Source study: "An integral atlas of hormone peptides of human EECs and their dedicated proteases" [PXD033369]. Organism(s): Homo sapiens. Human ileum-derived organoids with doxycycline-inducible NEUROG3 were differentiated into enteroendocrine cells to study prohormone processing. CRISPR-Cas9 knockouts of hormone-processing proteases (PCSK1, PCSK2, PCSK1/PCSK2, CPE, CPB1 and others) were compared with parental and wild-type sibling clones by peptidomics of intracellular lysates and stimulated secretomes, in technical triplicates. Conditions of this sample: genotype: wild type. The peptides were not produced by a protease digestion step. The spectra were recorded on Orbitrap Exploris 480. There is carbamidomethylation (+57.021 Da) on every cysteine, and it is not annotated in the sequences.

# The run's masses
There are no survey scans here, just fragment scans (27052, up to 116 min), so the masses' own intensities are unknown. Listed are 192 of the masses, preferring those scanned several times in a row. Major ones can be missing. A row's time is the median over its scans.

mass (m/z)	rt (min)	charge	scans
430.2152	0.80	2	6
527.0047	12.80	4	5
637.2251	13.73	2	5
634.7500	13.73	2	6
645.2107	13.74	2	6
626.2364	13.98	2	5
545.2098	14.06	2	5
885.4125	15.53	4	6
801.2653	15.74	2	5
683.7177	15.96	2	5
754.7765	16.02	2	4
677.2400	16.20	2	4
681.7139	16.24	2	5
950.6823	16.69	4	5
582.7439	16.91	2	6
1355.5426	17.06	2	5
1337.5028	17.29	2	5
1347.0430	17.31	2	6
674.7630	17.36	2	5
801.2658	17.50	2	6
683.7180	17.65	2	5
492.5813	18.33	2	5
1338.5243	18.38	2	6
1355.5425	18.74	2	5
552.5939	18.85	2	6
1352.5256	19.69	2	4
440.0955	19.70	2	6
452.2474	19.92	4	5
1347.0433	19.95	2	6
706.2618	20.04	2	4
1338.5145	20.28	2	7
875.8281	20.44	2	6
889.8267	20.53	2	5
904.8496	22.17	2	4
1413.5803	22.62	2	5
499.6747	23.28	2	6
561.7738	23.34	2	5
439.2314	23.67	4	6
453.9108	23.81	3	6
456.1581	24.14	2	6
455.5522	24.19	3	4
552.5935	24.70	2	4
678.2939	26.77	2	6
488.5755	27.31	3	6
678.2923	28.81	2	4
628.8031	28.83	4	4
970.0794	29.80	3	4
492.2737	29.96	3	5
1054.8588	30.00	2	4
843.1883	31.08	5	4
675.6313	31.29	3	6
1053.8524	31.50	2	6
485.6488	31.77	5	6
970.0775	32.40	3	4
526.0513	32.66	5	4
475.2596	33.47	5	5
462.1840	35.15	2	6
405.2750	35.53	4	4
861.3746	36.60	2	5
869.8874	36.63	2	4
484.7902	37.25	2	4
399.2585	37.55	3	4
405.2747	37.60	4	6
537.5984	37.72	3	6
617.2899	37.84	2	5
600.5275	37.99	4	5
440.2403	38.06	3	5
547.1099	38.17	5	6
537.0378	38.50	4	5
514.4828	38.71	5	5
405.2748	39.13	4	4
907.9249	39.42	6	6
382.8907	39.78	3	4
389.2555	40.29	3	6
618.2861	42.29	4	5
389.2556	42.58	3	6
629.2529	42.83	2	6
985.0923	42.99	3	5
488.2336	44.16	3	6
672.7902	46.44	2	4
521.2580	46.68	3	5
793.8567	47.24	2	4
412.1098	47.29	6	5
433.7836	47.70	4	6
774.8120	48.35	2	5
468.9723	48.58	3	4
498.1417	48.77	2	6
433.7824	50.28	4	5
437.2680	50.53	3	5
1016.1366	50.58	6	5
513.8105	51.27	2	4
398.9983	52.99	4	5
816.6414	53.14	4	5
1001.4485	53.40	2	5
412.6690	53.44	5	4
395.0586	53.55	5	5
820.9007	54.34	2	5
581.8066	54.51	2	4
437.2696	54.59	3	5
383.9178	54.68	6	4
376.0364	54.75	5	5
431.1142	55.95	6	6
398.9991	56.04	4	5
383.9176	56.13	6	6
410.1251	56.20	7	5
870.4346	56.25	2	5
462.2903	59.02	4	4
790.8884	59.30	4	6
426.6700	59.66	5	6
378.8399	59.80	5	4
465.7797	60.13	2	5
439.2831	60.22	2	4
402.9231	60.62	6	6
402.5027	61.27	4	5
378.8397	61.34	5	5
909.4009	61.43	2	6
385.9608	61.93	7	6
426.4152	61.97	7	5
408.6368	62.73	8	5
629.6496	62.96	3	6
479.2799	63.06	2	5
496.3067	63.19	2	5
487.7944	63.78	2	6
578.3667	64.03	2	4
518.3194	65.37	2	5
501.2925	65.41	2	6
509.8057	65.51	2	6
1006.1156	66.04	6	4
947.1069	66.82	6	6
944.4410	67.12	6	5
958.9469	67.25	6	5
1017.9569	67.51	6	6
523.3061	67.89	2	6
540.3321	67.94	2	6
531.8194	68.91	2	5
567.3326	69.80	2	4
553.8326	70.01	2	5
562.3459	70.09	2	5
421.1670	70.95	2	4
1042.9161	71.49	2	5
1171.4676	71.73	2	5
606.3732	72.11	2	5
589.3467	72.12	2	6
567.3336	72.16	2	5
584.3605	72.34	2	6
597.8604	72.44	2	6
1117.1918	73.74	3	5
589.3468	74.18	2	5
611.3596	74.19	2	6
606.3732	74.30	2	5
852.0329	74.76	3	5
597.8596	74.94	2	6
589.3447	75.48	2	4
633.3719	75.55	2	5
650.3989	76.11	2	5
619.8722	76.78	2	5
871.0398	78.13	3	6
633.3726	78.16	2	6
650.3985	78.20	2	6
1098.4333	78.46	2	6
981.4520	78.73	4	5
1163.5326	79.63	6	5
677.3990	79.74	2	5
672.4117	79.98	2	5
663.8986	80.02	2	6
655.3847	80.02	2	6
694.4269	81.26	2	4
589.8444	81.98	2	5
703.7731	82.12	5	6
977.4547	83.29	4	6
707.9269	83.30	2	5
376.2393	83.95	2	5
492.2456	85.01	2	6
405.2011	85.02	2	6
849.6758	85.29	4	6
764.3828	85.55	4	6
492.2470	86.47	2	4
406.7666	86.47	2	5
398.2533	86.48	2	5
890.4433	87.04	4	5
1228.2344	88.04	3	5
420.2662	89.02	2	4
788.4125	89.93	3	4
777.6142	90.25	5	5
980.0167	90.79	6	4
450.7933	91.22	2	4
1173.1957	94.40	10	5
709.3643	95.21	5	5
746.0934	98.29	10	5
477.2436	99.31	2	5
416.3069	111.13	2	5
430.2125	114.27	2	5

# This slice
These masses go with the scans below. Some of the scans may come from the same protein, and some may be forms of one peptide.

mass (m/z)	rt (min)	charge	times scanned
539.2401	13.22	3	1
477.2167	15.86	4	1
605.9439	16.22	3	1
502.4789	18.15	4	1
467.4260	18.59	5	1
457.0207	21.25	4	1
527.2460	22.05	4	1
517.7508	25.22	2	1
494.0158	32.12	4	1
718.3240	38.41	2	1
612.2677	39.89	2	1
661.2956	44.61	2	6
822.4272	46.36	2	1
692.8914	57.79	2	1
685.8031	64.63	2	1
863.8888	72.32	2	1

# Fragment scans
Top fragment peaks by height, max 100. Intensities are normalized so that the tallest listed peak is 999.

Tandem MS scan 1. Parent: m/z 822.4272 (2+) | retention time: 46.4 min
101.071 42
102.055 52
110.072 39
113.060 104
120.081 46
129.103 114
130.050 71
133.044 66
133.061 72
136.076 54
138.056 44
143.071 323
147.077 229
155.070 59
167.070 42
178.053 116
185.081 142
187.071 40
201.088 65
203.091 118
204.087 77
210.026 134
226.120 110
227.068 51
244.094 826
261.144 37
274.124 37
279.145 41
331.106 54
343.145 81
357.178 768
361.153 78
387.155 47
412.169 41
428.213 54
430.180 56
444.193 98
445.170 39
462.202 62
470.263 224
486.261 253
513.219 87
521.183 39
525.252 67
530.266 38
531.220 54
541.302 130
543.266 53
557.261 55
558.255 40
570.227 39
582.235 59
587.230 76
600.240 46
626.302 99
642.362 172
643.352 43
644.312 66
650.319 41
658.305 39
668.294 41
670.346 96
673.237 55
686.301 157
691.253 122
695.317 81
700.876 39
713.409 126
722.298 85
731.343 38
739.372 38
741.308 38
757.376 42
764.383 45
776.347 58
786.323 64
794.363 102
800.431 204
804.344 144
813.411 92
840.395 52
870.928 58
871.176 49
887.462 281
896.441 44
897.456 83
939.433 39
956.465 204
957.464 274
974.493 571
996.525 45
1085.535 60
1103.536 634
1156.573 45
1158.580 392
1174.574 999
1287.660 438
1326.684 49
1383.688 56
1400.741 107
Peak assignments:
- 101.071: imm(Q)
- 102.055: imm(E)
- 130.050: y1-18
- 201.088: int AE
- 226.120: int PQ
- 227.068: b2-17
- 244.094: b2
- 261.144: y2
- 357.178: b3
- 470.263: b4
- 486.261: y4
- 541.302: b5
- 543.266: y10-18^2
- 642.362: y5
- 670.346: b6
- 700.876: y13^2
- 739.372: b7-18
- 757.376: b7
- 800.431: y7
- 813.411: parent-18^2
- 887.462: y8
- 957.464: y9-17
- 974.493: y9
- 1085.535: y10-18
- 1103.536: y10
- 1156.573: y11-18
- 1158.580: b11
- 1174.574: y11
- 1287.660: y12
- 1383.688: b13
- 1400.741: y13
Proposed sequence: DQLLAESSSARPQLE (prob. 0.90)
Protein: Growth/differentiation factor 15 (GDF15, Q99988)

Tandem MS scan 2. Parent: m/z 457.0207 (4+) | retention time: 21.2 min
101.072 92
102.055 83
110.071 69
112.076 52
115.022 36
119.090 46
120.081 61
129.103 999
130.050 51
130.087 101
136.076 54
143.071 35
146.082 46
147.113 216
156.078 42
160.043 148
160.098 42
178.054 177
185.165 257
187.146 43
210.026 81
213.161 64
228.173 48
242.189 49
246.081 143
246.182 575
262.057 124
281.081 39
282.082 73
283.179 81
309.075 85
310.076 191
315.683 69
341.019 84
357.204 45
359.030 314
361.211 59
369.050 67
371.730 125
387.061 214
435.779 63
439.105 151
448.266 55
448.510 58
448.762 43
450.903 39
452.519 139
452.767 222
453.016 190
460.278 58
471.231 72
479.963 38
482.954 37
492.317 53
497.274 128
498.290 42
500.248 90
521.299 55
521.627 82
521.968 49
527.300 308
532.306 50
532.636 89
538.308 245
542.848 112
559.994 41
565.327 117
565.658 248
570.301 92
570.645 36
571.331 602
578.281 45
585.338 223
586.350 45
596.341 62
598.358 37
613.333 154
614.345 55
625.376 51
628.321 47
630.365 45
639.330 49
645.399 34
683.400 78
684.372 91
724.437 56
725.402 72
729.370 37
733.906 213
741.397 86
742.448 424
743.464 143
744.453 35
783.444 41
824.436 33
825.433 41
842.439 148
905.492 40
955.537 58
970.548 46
Peak assignments:
- 101.072: imm(Q)
- 102.055: imm(E)
- 129.103: y1-18
- 130.087: y1-17
- 147.113: y1
- 185.165: a2
- 213.161: b2
- 228.173: y2-18
- 246.182: y2
- 283.179: int KPG
- 361.211: y3
- 371.730: y7^2
- 435.779: y8^2
- 452.519: parent-18^4
- 452.767: parent-17^4
- 453.016: parent-17^4 M+1
- 460.278: y4
- 492.317: y9^2
- 497.274: int PGKVD
- 500.248: int VRED
- 527.300: b14^3
- 538.308: y14^3
- 542.848: y10^2
- 571.331: y15^3
- 585.338: a5
- 596.341: int PGKVDV
- 598.358: y11-17^2
- 613.333: b5
- 645.399: y6
- 683.400: b12^2
- 724.437: y7-18
- 741.397: b6
- 742.448: y7
- 824.436: b7-18
- 842.439: b7
- 955.537: b8
Proposed sequence: IVREDQTLKPGKVDVK (prob. 0.99)
Protein: Melanoma-derived growth regulatory protein (MIA, Q16674)

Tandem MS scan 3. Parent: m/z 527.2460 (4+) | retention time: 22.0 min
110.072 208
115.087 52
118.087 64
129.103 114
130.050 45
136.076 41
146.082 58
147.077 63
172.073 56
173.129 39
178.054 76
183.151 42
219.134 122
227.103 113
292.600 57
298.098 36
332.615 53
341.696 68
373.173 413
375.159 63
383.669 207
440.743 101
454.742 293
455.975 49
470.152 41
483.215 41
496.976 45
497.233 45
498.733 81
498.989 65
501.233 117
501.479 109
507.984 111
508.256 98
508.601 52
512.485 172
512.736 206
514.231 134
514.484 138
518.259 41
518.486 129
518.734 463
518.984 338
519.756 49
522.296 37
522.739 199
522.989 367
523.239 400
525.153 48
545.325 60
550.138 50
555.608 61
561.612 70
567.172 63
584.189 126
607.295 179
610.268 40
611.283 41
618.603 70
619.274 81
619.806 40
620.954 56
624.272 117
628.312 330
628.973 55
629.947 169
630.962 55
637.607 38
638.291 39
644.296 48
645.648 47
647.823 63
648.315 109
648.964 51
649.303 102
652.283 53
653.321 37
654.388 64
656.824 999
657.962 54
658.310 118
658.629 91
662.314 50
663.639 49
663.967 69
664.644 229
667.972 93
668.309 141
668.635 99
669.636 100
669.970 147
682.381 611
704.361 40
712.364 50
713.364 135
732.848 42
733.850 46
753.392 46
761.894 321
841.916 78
Peak assignments:
- 110.072: imm(H)
- 118.087: y1
- 172.073: b2
- 219.134: y2
- 292.600: b5^2
- 332.615: b6-17^2
- 498.733: y17^4
- 508.256: y13^3
- 522.739: parent-18^4
- 522.989: parent-17^4
- 523.239: parent-17^4 M+1
- 561.612: y14^3
- 567.172: b5-17
- 584.189: b5
- 607.295: y15^3
- 619.806: y10-17^2
- 628.312: y10^2
- 629.947: b16^3
- 647.823: y11-18^2
- 648.315: y11-17^2
- 652.283: b12-18^2
- 656.824: y11^2
- 663.639: b17^3
- 663.967: b17^3 M+1
- 664.644: y17^3
- 704.361: y12-18^2
- 713.364: y12^2
- 761.894: y13^2
- 841.916: y14^2
Proposed sequence: NGDHCPLGPGRCCRLHTV (prob. 0.99)
Protein: Growth/differentiation factor 15 (GDF15, Q99988)

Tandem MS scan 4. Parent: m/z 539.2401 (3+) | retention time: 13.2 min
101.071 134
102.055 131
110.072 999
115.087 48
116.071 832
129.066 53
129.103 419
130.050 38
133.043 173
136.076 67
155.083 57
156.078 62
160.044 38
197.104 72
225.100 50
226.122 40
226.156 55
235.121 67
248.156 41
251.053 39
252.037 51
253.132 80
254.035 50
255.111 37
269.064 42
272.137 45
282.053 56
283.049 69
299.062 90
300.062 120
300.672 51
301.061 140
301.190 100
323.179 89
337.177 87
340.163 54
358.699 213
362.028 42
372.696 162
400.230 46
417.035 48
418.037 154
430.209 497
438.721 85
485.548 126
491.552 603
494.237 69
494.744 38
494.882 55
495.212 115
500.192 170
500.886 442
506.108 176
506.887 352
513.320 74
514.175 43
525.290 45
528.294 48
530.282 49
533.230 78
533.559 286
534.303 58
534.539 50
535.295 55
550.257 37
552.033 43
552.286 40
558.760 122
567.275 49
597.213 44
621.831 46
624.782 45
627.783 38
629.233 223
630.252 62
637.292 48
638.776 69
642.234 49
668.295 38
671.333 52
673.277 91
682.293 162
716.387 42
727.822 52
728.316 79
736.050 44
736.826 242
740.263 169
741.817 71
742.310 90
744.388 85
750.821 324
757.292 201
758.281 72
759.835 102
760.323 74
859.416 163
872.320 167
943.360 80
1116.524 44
Peak assignments:
- 101.071: imm(Q)
- 102.055: imm(E)
- 110.072: imm(H)
- 116.071: y1
- 133.043: imm(C(cam))
- 197.104: int SH-28
- 225.100: int SH
- 235.121: y2-18
- 248.156: b4-18^2
- 253.132: y2
- 255.111: b2-17
- 272.137: b2
- 337.177: b5^2
- 340.163: y3
- 372.696: b6^2
- 400.230: b3
- 430.209: b7^2
- 494.237: b8^2
- 500.192: y4
- 513.320: b4
- 514.175: int ECSH
- 533.230: parent-18^3
- 533.559: parent-17^3
- 558.760: b9^2
- 629.233: y5
- 630.252: b10-17^2
- 638.776: b10^2
- 673.277: b11-18^2
- 682.293: b11^2
- 716.387: a6
- 740.263: y6-17
- 741.817: b12-18^2
- 742.310: b12-17^2
- 744.388: b6
- 750.821: b12^2
- 757.292: y6
- 859.416: b7
- 872.320: y7
- 943.360: y8
- 1116.524: b9
Proposed sequence: DRKLCADQECSHP (prob. 0.99)
Protein: Melanoma-derived growth regulatory protein (MIA, Q16674)

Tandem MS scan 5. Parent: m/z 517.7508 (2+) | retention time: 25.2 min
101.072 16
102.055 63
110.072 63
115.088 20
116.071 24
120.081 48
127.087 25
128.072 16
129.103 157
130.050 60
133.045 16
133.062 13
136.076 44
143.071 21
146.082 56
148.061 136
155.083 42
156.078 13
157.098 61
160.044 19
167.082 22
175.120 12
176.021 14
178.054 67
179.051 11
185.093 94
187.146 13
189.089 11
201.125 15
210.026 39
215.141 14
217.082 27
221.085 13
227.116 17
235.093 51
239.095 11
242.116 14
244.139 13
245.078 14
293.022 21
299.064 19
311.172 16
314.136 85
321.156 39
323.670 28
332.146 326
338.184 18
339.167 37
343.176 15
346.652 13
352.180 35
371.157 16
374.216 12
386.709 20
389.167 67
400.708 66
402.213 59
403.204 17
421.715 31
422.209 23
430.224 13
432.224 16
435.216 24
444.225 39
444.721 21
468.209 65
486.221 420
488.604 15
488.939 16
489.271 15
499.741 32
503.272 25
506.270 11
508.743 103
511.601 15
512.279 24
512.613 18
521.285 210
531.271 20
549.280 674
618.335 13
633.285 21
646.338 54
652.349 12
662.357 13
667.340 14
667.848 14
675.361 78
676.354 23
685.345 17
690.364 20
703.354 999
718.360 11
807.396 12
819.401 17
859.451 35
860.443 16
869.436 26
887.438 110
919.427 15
Peak assignments:
- 102.055: imm(E)
- 120.081: imm(F)
- 127.087: int PG-28
- 130.050: y1-18
- 148.061: y1
- 155.083: int PG
- 157.098: int PS-28
- 167.082: int PS-18
- 185.093: int PS
- 217.082: y2-18
- 227.116: b2-17
- 235.093: y2
- 242.116: int GPS
- 244.139: b2
- 314.136: y3-18
- 323.670: b6^2
- 332.146: y3
- 339.167: int PGPS
- 343.176: b7-18^2
- 352.180: b7^2
- 371.157: y4-18
- 374.216: a4
- 389.167: y4
- 400.708: b8^2
- 402.213: b4
- 435.216: b9-18^2
- 444.225: b9^2
- 468.209: y5-18
- 486.221: y5
- 508.743: parent-18^2
- 521.285: a5
- 531.271: b5-18
- 549.280: b5
- 618.335: a6
- 633.285: y6
- 646.338: b6
- 675.361: a7
- 685.345: b7-18
- 703.354: b7
- 869.436: b9-18
- 887.438: b9
Proposed sequence: SRASFPGPSE (prob. 0.99)
Protein: Growth/differentiation factor 15 (GDF15, Q99988)

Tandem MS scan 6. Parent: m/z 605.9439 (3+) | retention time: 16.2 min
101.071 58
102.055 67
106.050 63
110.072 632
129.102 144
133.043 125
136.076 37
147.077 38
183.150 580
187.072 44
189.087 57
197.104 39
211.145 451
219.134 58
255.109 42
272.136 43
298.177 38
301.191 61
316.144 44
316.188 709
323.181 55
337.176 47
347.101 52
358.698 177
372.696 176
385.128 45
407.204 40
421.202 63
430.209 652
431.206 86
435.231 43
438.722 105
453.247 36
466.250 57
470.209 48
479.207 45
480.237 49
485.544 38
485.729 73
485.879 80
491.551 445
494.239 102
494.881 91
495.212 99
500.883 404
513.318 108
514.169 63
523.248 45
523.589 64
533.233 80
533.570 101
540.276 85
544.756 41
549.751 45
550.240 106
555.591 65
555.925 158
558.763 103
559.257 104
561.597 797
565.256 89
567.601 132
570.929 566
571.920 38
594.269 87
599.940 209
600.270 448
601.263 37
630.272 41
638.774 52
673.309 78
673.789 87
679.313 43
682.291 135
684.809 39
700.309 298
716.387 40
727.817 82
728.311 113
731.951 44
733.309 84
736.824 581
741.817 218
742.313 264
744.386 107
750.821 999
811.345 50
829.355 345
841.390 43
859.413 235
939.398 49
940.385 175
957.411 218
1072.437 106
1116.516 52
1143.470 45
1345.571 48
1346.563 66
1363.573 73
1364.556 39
Against scan 4, the neutral mass is about 200.11 Da heavier. Recurring here: scan 4's b7, b7^2, b8^2, b9, b9^2, b10^2, b11^2 and b12^2. Shifted by that mass: that scan's y1 to 316.188 (y3 here), y2 to 453.247 (y4 here), y3 to 540.276 (y5 here), y4 to 700.309 (y6 here), y5 to 829.355 (y7 here).
Peak assignments:
- 101.071: imm(Q)
- 102.055: imm(E)
- 106.050: y1
- 110.072: imm(H)
- 133.043: imm(C(cam))
- 183.150: int PI-28
- 187.072: int AD
- 211.145: int PI
- 219.134: y2
- 255.109: b2-17
- 272.136: b2
- 298.177: y3-18
- 316.188: y3
- 337.176: b5^2
- 347.101: int CAD
- 372.696: b6^2
- 385.128: int CSH
- 421.202: b7-18^2
- 430.209: b7^2
- 435.231: y4-18
- 453.247: y4
- 470.209: y8-18^2
- 479.207: y8^2
- 485.729: b8-17^2
- 494.239: b8^2
- 513.318: b4
- 514.169: int ECSH
- 540.276: y5
- 549.751: b9-18^2
- 550.240: b9-17^2
- 558.763: b9^2
- 567.601: y14^3
- 599.940: parent-18^3
- 600.270: parent-17^3
- 638.774: b10^2
- 682.291: b11^2
- 700.309: y6
- 716.387: a6
- 741.817: b12-18^2
- 742.313: b12-17^2
- 744.386: b6
- 750.821: b12^2
- 811.345: y7-18
- 829.355: y7
- 841.390: b7-18
- 859.413: b7
- 939.398: y8-18
- 940.385: y8-17
- 957.411: y8
- 1072.437: y9
- 1116.516: b9
- 1143.470: y10
- 1345.571: b11-18
- 1346.563: b11-17
- 1363.573: b11
Proposed sequence: DRKLCADQECSHPIS (prob. 0.99)
Protein: Melanoma-derived growth regulatory protein (MIA, Q16674)

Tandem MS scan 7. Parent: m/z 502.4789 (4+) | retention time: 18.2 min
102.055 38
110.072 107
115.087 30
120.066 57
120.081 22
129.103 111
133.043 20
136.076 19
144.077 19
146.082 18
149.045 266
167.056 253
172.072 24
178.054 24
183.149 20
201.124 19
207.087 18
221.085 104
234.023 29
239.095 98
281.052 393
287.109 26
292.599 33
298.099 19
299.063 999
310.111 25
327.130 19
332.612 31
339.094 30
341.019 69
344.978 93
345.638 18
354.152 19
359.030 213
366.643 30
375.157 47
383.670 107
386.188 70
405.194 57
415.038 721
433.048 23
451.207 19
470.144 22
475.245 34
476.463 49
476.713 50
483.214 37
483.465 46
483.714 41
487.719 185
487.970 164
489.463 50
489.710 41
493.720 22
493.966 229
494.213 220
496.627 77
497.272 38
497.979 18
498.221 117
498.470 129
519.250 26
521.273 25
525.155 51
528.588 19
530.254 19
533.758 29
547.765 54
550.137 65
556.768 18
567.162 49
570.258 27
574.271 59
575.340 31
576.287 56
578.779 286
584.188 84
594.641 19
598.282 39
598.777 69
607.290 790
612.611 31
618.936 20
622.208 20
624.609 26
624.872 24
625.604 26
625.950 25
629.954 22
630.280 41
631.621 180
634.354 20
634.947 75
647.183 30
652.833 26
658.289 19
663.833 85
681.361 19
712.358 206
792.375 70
Against scan 3, the neutral mass is about 99.07 Da lighter. Shared peaks include that scan's b2, b5, b5^2 and b16^3. Moved by the same mass, divided by the ion's charge: that scan's y2 to 120.066 (y1 here), y10^2 to 578.779 (y9^2 here), y11^2 to 607.290 (y10^2 here), y12^2 to 663.833 (y11^2 here), y13^2 to 712.358 (y12^2 here).
Peak assignments:
- 102.055: y1-18
- 110.072: imm(H)
- 120.066: y1
- 133.043: imm(C(cam))
- 144.077: a2
- 172.072: b2
- 292.599: b5^2
- 332.612: b6-17^2
- 386.188: y9^3
- 405.194: y10^3
- 470.144: int GDHC
- 475.245: y12^3
- 494.213: b10-18^2
- 497.979: parent-18^4
- 498.221: parent-17^4
- 498.470: parent-17^4 M+1
- 528.588: y13^3
- 530.254: y8^2
- 567.162: b5-17
- 570.258: y9-17^2
- 574.271: y14^3
- 578.779: y9^2
- 584.188: b5
- 598.282: y10-18^2
- 598.777: y10-17^2
- 607.290: y10^2
- 612.611: y15^3
- 629.954: b16^3
- 631.621: y16^3
- 663.833: y11^2
- 712.358: y12^2
- 792.375: y13^2
Proposed sequence: NGDHCPLGPGRCCRLHT (prob. 0.99)
Protein: Growth/differentiation factor 15 (GDF15, Q99988)

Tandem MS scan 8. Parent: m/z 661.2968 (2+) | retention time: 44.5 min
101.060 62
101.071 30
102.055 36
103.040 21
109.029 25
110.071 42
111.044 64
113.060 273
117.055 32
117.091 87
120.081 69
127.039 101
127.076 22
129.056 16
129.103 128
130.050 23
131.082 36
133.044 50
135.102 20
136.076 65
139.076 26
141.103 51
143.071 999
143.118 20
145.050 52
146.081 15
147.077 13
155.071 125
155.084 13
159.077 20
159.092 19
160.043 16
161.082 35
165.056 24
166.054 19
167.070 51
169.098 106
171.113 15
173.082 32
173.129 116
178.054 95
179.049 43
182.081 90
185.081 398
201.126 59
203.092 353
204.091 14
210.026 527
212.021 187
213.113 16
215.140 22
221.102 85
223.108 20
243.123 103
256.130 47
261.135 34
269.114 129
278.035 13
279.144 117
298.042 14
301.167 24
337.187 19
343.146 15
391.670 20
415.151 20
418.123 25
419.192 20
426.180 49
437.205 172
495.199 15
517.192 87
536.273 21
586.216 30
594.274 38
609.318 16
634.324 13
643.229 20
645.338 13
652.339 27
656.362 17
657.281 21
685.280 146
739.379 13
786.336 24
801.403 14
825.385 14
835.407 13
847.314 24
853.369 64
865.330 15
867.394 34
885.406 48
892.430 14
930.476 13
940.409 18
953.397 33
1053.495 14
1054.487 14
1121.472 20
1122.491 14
Peak assignments:
- 133.044: imm(C(cam))
- 136.076: imm(Y)
- 173.129: a2
- 182.081: y1
- 201.126: b2
- 269.114: y2
- 419.192: y4-18
- 437.205: y4
- 536.273: y5
- 786.336: b7
- 867.394: b8-18
- 885.406: b8
- 953.397: y8
- 1053.495: b10
- 1121.472: y10
- 1122.491: b11-18
Proposed sequence: TVPAPCCVPASY (prob. 0.90)
Protein: Growth/differentiation factor 15 (GDF15, Q99988)

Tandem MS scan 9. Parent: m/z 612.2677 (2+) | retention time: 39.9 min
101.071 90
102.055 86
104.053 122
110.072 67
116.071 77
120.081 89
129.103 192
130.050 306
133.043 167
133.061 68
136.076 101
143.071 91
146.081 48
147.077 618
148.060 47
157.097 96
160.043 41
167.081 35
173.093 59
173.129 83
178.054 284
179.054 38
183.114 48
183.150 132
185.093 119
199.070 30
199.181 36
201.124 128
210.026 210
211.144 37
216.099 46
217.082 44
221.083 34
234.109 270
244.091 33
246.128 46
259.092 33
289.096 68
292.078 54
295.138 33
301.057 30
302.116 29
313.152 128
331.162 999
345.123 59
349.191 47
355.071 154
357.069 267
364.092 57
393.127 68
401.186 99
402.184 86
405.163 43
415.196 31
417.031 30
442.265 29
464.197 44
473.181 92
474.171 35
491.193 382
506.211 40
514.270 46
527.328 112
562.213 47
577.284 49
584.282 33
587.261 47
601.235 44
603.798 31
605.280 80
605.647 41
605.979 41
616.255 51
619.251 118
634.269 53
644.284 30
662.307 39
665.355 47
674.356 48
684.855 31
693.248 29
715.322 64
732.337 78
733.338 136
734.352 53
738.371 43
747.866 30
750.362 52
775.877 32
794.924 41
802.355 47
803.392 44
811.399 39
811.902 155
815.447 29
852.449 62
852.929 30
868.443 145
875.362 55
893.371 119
Peak assignments:
- 101.071: imm(Q)
- 104.053: imm(M)
- 130.050: y1-17
- 133.043: imm(C(cam))
- 147.077: y1
- 157.097: int PS-28
- 167.081: int PS-18
- 173.129: a2
- 183.114: b2-18
- 185.093: int PS
- 201.124: b2
- 216.099: y2-18
- 217.082: y2-17
- 234.109: y2
- 289.096: int GAC
- 292.078: int MC
- 313.152: y3-18
- 331.162: y3
- 345.123: int CPS
- 393.127: int TMC
- 402.184: int CIGA
- 405.163: int MCI
- 473.181: y4-18
- 474.171: y4-17
- 491.193: y4
- 506.211: int TMCI
- 577.284: a5
- 601.235: y6-18
- 605.280: b5
- 619.251: y6
- 662.307: b6
- 715.322: b7-18
- 732.337: y7
- 733.338: b7
- 875.362: b8-18
- 893.371: b8
Proposed sequence: VTMCIGACPSQ (prob. 0.99)
Protein: Growth/differentiation factor 15 (GDF15, Q99988)

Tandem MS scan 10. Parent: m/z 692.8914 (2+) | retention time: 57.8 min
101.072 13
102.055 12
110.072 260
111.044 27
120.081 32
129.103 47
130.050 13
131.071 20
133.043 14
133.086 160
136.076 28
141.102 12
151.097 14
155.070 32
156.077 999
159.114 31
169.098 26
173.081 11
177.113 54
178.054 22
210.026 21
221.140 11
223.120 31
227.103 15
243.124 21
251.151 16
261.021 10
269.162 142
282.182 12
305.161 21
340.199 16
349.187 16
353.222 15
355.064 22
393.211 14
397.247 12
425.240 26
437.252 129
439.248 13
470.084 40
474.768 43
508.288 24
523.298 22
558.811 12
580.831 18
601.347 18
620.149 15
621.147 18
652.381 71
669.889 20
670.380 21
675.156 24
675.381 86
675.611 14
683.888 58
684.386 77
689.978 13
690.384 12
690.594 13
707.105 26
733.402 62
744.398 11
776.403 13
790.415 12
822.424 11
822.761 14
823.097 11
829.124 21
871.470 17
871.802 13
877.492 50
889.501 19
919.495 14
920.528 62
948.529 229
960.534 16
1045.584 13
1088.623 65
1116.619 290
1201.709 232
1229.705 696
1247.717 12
Peak assignments:
- 101.072: imm(Q)
- 110.072: imm(H)
- 141.102: int AP-28
- 156.077: y1
- 169.098: int AP
- 251.151: y2-18
- 269.162: y2
- 282.182: int PAL
- 340.199: y3
- 353.222: int APAL
- 397.247: a4
- 425.240: b4
- 437.252: y4
- 439.248: b8^2
- 474.768: b9^2
- 508.288: y5
- 523.298: b10^2
- 558.811: b11^2
- 580.831: y11^2
- 652.381: b6
- 683.888: parent-18^2
- 684.386: parent-18^2 M+1
- 733.402: y7
- 877.492: b8
- 889.501: y8
- 920.528: a9
- 948.529: b9
- 960.534: y9
- 1045.584: b10
- 1088.623: a11
- 1116.619: b11
- 1201.709: a12
- 1229.705: b12
Proposed sequence: (pyro)-QLSLARPQAPALH (prob. 0.99)
Protein: Growth/differentiation factor 15 (GDF15, Q99988)

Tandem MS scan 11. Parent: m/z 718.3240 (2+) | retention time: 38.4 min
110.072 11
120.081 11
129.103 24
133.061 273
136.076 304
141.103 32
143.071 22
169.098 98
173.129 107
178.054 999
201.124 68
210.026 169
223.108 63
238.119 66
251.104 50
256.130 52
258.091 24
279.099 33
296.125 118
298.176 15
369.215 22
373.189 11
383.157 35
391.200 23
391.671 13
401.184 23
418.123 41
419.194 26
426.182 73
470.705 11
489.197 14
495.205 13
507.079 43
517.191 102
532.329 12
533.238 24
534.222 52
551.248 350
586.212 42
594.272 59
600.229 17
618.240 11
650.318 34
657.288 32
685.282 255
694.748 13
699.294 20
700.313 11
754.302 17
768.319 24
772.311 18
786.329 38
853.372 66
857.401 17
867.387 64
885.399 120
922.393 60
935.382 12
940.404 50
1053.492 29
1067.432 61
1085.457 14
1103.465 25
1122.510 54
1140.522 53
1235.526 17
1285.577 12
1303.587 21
Against scan 8, the neutral mass is about 114.05 Da heavier. The peaks in common include that scan's b2, b7, b8 and b10. Shifted by that mass: that scan's y4 to 551.248 (y5 here), y5 to 650.318 (y6 here), y8 to 1067.432 (y9 here), y10 to 1235.526 (y11 here).
Peak assignments:
- 133.061: y1
- 136.076: imm(Y)
- 141.103: int PA-28
- 169.098: int PA
- 173.129: a2
- 201.124: b2
- 223.108: int SY-28
- 238.119: int PAS-18
- 251.104: int SY
- 256.130: int PAS
- 258.091: int PC
- 279.099: y2-17
- 296.125: y2
- 298.176: b3
- 369.215: b4
- 383.157: y3
- 418.123: int PCC
- 419.194: int PASY
- 426.182: int PAPC
- 517.191: int PCCV
- 533.238: y5-18
- 534.222: y5-17
- 551.248: y5
- 586.212: int PAPCC
- 650.318: y6
- 685.282: int PAPCCV
- 768.319: b7-18
- 786.329: b7
- 857.401: a8
- 867.387: b8-18
- 885.399: b8
- 1053.492: b10
- 1067.432: y9
- 1122.510: b11-18
- 1140.522: b11
- 1235.526: y11
- 1285.577: b12-18
- 1303.587: b12
Proposed sequence: TVPAPCCVPASYN (prob. 0.99)
Protein: Growth/differentiation factor 15 (GDF15, Q99988)

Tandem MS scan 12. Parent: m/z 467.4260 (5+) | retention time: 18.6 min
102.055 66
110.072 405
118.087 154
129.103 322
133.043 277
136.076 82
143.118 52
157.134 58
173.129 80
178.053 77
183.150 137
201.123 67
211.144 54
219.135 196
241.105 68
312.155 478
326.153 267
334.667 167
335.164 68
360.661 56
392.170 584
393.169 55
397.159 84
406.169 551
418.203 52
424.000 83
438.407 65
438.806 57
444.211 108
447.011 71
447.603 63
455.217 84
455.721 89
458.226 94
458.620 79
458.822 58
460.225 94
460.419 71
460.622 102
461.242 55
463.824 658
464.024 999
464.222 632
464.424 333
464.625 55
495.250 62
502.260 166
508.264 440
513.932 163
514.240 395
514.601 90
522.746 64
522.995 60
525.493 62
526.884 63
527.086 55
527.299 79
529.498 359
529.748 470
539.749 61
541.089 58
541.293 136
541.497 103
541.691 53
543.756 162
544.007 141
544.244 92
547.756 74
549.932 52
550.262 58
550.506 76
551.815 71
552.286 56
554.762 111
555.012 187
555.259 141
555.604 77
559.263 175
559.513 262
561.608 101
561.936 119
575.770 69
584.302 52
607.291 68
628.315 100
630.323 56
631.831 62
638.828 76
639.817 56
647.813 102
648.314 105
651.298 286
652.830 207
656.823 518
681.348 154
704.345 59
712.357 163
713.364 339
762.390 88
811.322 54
Against scan 3, this peptide measures about 227.14 Da heavier. Shared peaks include scan 3's y1, y2, y10^2, y11^2, y12^2, y13^3, y14^3 and y15^3. Moved by the same mass, divided by the ion's charge: scan 3's b5 to 811.322 (b7 here), b5^2 to 406.169 (b7^2 here).
Peak assignments:
- 110.072: imm(H)
- 118.087: y1
- 133.043: imm(C(cam))
- 183.150: int PL-28
- 201.123: y2-18
- 211.144: int PL
- 219.135: y2
- 326.153: b6^2
- 397.159: b7-18^2
- 406.169: b7^2
- 463.824: parent-18^5
- 464.024: parent-17^5
- 464.222: y7-18^2
- 508.264: y13^3
- 514.240: b5
- 539.749: b10^2
- 561.608: y14^3
- 607.291: y15^3
- 628.315: y10^2
- 647.813: y11-18^2
- 648.314: y11-17^2
- 651.298: b6
- 656.823: y11^2
- 713.364: y12^2
- 811.322: b7
Proposed sequence: ARNGDHCPLGPGRCCRLHTV (prob. 0.90)
Protein: Growth/differentiation factor 15 (GDF15, Q99988)

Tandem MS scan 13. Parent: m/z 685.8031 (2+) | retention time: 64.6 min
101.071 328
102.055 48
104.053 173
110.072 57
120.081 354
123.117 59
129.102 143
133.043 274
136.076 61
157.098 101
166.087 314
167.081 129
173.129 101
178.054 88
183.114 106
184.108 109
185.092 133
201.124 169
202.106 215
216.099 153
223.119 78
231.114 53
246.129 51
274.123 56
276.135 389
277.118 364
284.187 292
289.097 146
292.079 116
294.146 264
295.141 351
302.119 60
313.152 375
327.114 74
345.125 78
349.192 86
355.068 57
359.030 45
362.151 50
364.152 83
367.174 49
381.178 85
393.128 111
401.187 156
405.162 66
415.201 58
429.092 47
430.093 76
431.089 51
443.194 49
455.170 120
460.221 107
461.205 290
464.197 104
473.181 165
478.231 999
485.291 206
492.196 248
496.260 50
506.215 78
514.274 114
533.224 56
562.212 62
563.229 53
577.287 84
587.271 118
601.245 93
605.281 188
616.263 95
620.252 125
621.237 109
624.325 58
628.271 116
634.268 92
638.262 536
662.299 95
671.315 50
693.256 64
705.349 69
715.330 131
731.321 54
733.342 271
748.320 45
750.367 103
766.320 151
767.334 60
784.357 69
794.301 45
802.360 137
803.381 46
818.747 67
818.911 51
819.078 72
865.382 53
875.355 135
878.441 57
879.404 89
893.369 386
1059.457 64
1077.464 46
Compared with scan 9, the neutral mass is about 147.07 Da heavier. Shared peaks include that scan's b2, b5, b6, b7 and b8. Shifted by that mass: scan 9's y1 to 294.146 (y2 here), y2 to 381.178 (y3 here), y3 to 478.231 (y4 here), y4 to 638.262 (y5 here), y6 to 766.320 (y7 here).
Peak assignments:
- 101.071: imm(Q)
- 104.053: imm(M)
- 120.081: imm(F)
- 133.043: imm(C(cam))
- 157.098: int PS-28
- 166.087: y1
- 167.081: int PS-18
- 173.129: a2
- 183.114: b2-18
- 185.092: int PS
- 201.124: b2
- 216.099: int SQ
- 246.129: int CI-28
- 274.123: int CI
- 276.135: y2-18
- 277.118: y2-17
- 289.097: int GAC
- 292.079: int MC
- 294.146: y2
- 295.141: int PSQ-18
- 313.152: int PSQ
- 327.114: int CPS-18
- 345.125: int CPS
- 364.152: y3-17
- 381.178: y3
- 393.128: int TMC
- 405.162: int MCI
- 460.221: y4-18
- 461.205: y4-17
- 473.181: int CPSQ
- 478.231: y4
- 492.196: b4
- 506.215: int TMCI
- 577.287: a5
- 587.271: b5-18
- 605.281: b5
- 620.252: y5-18
- 621.237: y5-17
- 638.262: y5
- 662.299: b6
- 715.330: b7-18
- 733.342: b7
- 766.320: y7
- 875.355: b8-18
- 879.404: y8
- 893.369: b8
- 1077.464: b10
Proposed sequence: VTMCIGACPSQF (prob. 0.99)
Protein: Growth/differentiation factor 15 (GDF15, Q99988)

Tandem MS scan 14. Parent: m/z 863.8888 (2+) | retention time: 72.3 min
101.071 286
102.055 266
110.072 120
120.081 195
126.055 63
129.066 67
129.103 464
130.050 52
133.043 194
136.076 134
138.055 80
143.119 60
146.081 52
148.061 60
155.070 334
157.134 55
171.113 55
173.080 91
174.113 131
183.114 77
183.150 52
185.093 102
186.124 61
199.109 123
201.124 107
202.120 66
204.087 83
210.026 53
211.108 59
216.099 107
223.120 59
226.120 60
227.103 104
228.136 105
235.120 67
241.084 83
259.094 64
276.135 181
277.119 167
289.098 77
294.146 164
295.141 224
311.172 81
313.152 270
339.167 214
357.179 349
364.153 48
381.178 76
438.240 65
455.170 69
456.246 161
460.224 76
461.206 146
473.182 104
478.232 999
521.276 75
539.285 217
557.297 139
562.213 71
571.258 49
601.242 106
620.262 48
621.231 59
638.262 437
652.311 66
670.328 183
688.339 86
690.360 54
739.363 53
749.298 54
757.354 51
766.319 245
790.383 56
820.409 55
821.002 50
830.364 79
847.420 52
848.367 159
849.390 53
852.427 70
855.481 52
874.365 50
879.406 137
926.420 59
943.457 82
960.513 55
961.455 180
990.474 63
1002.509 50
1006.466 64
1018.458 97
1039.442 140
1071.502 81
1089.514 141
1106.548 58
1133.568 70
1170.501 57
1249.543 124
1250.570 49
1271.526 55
Relative to scan 13, the neutral mass is about 356.17 Da heavier. Shared peaks include that scan's y2, y3, y4, y5, y7 and y8. Shifted by that mass: scan 13's b2 to 557.297 (b5 here), b4 to 848.367 (b7 here), b5 to 961.455 (b8 here), b7 to 1089.514 (b10 here), b8 to 1249.543 (b11 here).
Peak assignments:
- 101.071: imm(Q)
- 102.055: a1
- 120.081: imm(F)
- 129.066: int GA
- 133.043: imm(C(cam))
- 143.119: int IG-28
- 171.113: int IG
- 185.093: int PS
- 201.124: a2
- 211.108: b2-18
- 216.099: int SQ
- 228.136: int VQ
- 276.135: y2-18
- 277.119: y2-17
- 289.098: int GAC
- 294.146: y2
- 295.141: int PSQ-18
- 313.152: int PSQ
- 339.167: b3-18
- 357.179: b3
- 364.153: y3-17
- 381.178: y3
- 438.240: b4-18
- 456.246: b4
- 460.224: y4-18
- 461.206: y4-17
- 473.182: int CPSQ
- 478.232: y4
- 539.285: b5-18
- 557.297: b5
- 621.231: y5-17
- 638.262: y5
- 670.328: b6-18
- 688.339: b6
- 749.298: y7-17
- 766.319: y7
- 830.364: b7-18
- 848.367: b7
- 879.406: y8
- 961.455: b8
- 1039.442: y9
- 1071.502: b10-18
- 1089.514: b10
- 1249.543: b11
- 1271.526: y11
Proposed sequence: EVQVTMCIGACPSQF (prob. 0.99)
Protein: Growth/differentiation factor 15 (GDF15, Q99988)

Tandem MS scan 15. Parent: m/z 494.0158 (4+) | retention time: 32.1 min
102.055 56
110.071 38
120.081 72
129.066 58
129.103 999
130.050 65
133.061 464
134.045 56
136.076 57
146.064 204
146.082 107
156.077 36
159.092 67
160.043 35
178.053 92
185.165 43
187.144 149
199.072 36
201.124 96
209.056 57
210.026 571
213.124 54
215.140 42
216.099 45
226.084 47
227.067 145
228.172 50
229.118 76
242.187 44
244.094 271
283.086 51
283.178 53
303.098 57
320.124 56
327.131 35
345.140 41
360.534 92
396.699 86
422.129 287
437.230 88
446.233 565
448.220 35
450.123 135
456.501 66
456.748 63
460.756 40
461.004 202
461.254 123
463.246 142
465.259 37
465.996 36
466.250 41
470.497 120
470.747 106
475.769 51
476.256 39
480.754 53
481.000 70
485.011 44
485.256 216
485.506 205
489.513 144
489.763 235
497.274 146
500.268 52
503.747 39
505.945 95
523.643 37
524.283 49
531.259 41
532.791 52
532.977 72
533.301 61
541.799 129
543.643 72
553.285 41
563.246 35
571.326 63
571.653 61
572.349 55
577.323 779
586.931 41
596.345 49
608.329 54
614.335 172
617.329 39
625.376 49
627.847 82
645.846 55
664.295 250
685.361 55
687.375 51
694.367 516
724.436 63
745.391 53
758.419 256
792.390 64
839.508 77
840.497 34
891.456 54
Peak assignments:
- 134.045: y1
- 159.092: imm(W)
- 187.144: int TL-28
- 215.140: int TL
- 216.099: a2
- 226.084: b2-18
- 227.067: b2-17
- 228.172: int KV
- 242.187: int LK
- 244.094: b2
- 283.178: int KPG
- 320.124: y2
- 327.131: b3-18
- 345.140: b3
- 396.699: y6^2
- 437.230: y7-18^2
- 446.233: y7^2
- 448.220: y3
- 463.246: y12^3
- 465.259: y16^4
- 475.769: b9-17^2
- 489.513: parent-18^4
- 489.763: parent-17^4
- 497.274: int PGKVD
- 503.747: y8^2
- 505.945: y13^3
- 531.259: int TDKW
- 532.791: b10-18^2
- 541.799: b10^2
- 543.643: y14^3
- 553.285: y9^2
- 563.246: y4
- 577.323: y15^3
- 596.345: int PGKVDV
- 608.329: y10-18^2
- 617.329: y10^2
- 645.846: y11^2
- 664.295: y5
- 685.361: y12-18^2
- 694.367: y12^2
- 758.419: y13^2
- 792.390: y6
- 891.456: y7
Proposed sequence: DQTLKPGKVDVKTDKWD (prob. 0.99)
Protein: Melanoma-derived growth regulatory protein (MIA, Q16674)

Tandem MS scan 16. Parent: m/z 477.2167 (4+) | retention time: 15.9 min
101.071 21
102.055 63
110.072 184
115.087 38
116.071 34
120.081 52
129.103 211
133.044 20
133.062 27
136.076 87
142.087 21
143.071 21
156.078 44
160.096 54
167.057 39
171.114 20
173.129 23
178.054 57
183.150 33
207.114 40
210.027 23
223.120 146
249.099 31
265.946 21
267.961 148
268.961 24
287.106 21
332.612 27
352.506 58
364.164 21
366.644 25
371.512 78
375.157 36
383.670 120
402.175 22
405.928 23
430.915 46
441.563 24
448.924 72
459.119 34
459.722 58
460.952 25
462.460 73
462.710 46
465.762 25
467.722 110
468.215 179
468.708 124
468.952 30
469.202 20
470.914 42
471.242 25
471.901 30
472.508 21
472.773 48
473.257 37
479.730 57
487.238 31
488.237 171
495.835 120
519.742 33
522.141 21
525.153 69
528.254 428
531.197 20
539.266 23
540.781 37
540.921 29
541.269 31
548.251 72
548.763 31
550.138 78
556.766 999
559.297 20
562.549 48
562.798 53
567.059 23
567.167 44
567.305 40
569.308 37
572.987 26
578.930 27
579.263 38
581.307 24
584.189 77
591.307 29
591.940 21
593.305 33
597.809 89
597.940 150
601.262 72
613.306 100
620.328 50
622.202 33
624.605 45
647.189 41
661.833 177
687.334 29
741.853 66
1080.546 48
Relative to scan 7, this peptide measures about 101.05 Da lighter. Recurring here: that scan's b5. Moved by the same mass, divided by the ion's charge: scan 7's y8^2 to 479.730 (y7^2 here), y9^2 to 528.254 (y8^2 here), y9^3 to 352.506 (y8^3 here), y10^2 to 556.766 (y9^2 here), y10^3 to 371.512 (y9^3 here).
Peak assignments:
- 110.072: imm(H)
- 133.044: imm(C(cam))
- 156.078: y1
- 332.612: b6-17^2
- 352.506: y8^3
- 371.512: y9^3
- 441.563: y11^3
- 479.730: y7^2
- 519.742: y8-17^2
- 528.254: y8^2
- 548.251: y9-17^2
- 556.766: y9^2
- 567.167: b5-17
- 578.930: y14^3
- 579.263: y14^3 M+1
- 584.189: b5
- 597.940: y15^3
- 613.306: y10^2
- 661.833: y11^2
- 741.853: y12^2
Proposed sequence: NGDHCPLGPGRCCRLH (prob. 0.99)
Protein: Growth/differentiation factor 15 (GDF15, Q99988)

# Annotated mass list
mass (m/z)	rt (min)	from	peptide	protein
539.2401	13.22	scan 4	DRKLCADQECSHP	MIA
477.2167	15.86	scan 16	NGDHCPLGPGRCCRLH	GDF15
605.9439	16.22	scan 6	DRKLCADQECSHPIS	MIA
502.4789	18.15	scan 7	NGDHCPLGPGRCCRLHT	GDF15
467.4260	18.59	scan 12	ARNGDHCPLGPGRCCRLHTV	GDF15
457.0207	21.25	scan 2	IVREDQTLKPGKVDVK	MIA
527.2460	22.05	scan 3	NGDHCPLGPGRCCRLHTV	GDF15
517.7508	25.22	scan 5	SRASFPGPSE	GDF15
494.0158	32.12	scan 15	DQTLKPGKVDVKTDKWD	MIA
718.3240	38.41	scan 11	TVPAPCCVPASYN	GDF15
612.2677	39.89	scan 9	VTMCIGACPSQ	GDF15
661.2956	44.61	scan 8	TVPAPCCVPASY	GDF15
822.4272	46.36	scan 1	DQLLAESSSARPQLE	GDF15
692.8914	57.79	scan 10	(pyro)-QLSLARPQAPALH	GDF15
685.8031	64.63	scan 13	VTMCIGACPSQF	GDF15
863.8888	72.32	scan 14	EVQVTMCIGACPSQF	GDF15

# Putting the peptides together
- Scans 1, 3, 5, 7, 8, 9, 10, 11, 12, 13, 14 and 16: 12 peptides of Growth/differentiation factor 15 (GDF15, Q99988). These scans cover residues 36-45, 144-156, 167-181, 197-216, 234-248 and 268-280 of its 308 residues.
- Scans 2, 4, 6 and 15: 4 peptides of Melanoma-derived growth regulatory protein (MIA, Q16674). These scans cover residues 32-46 and 107-127 of its 131 residues.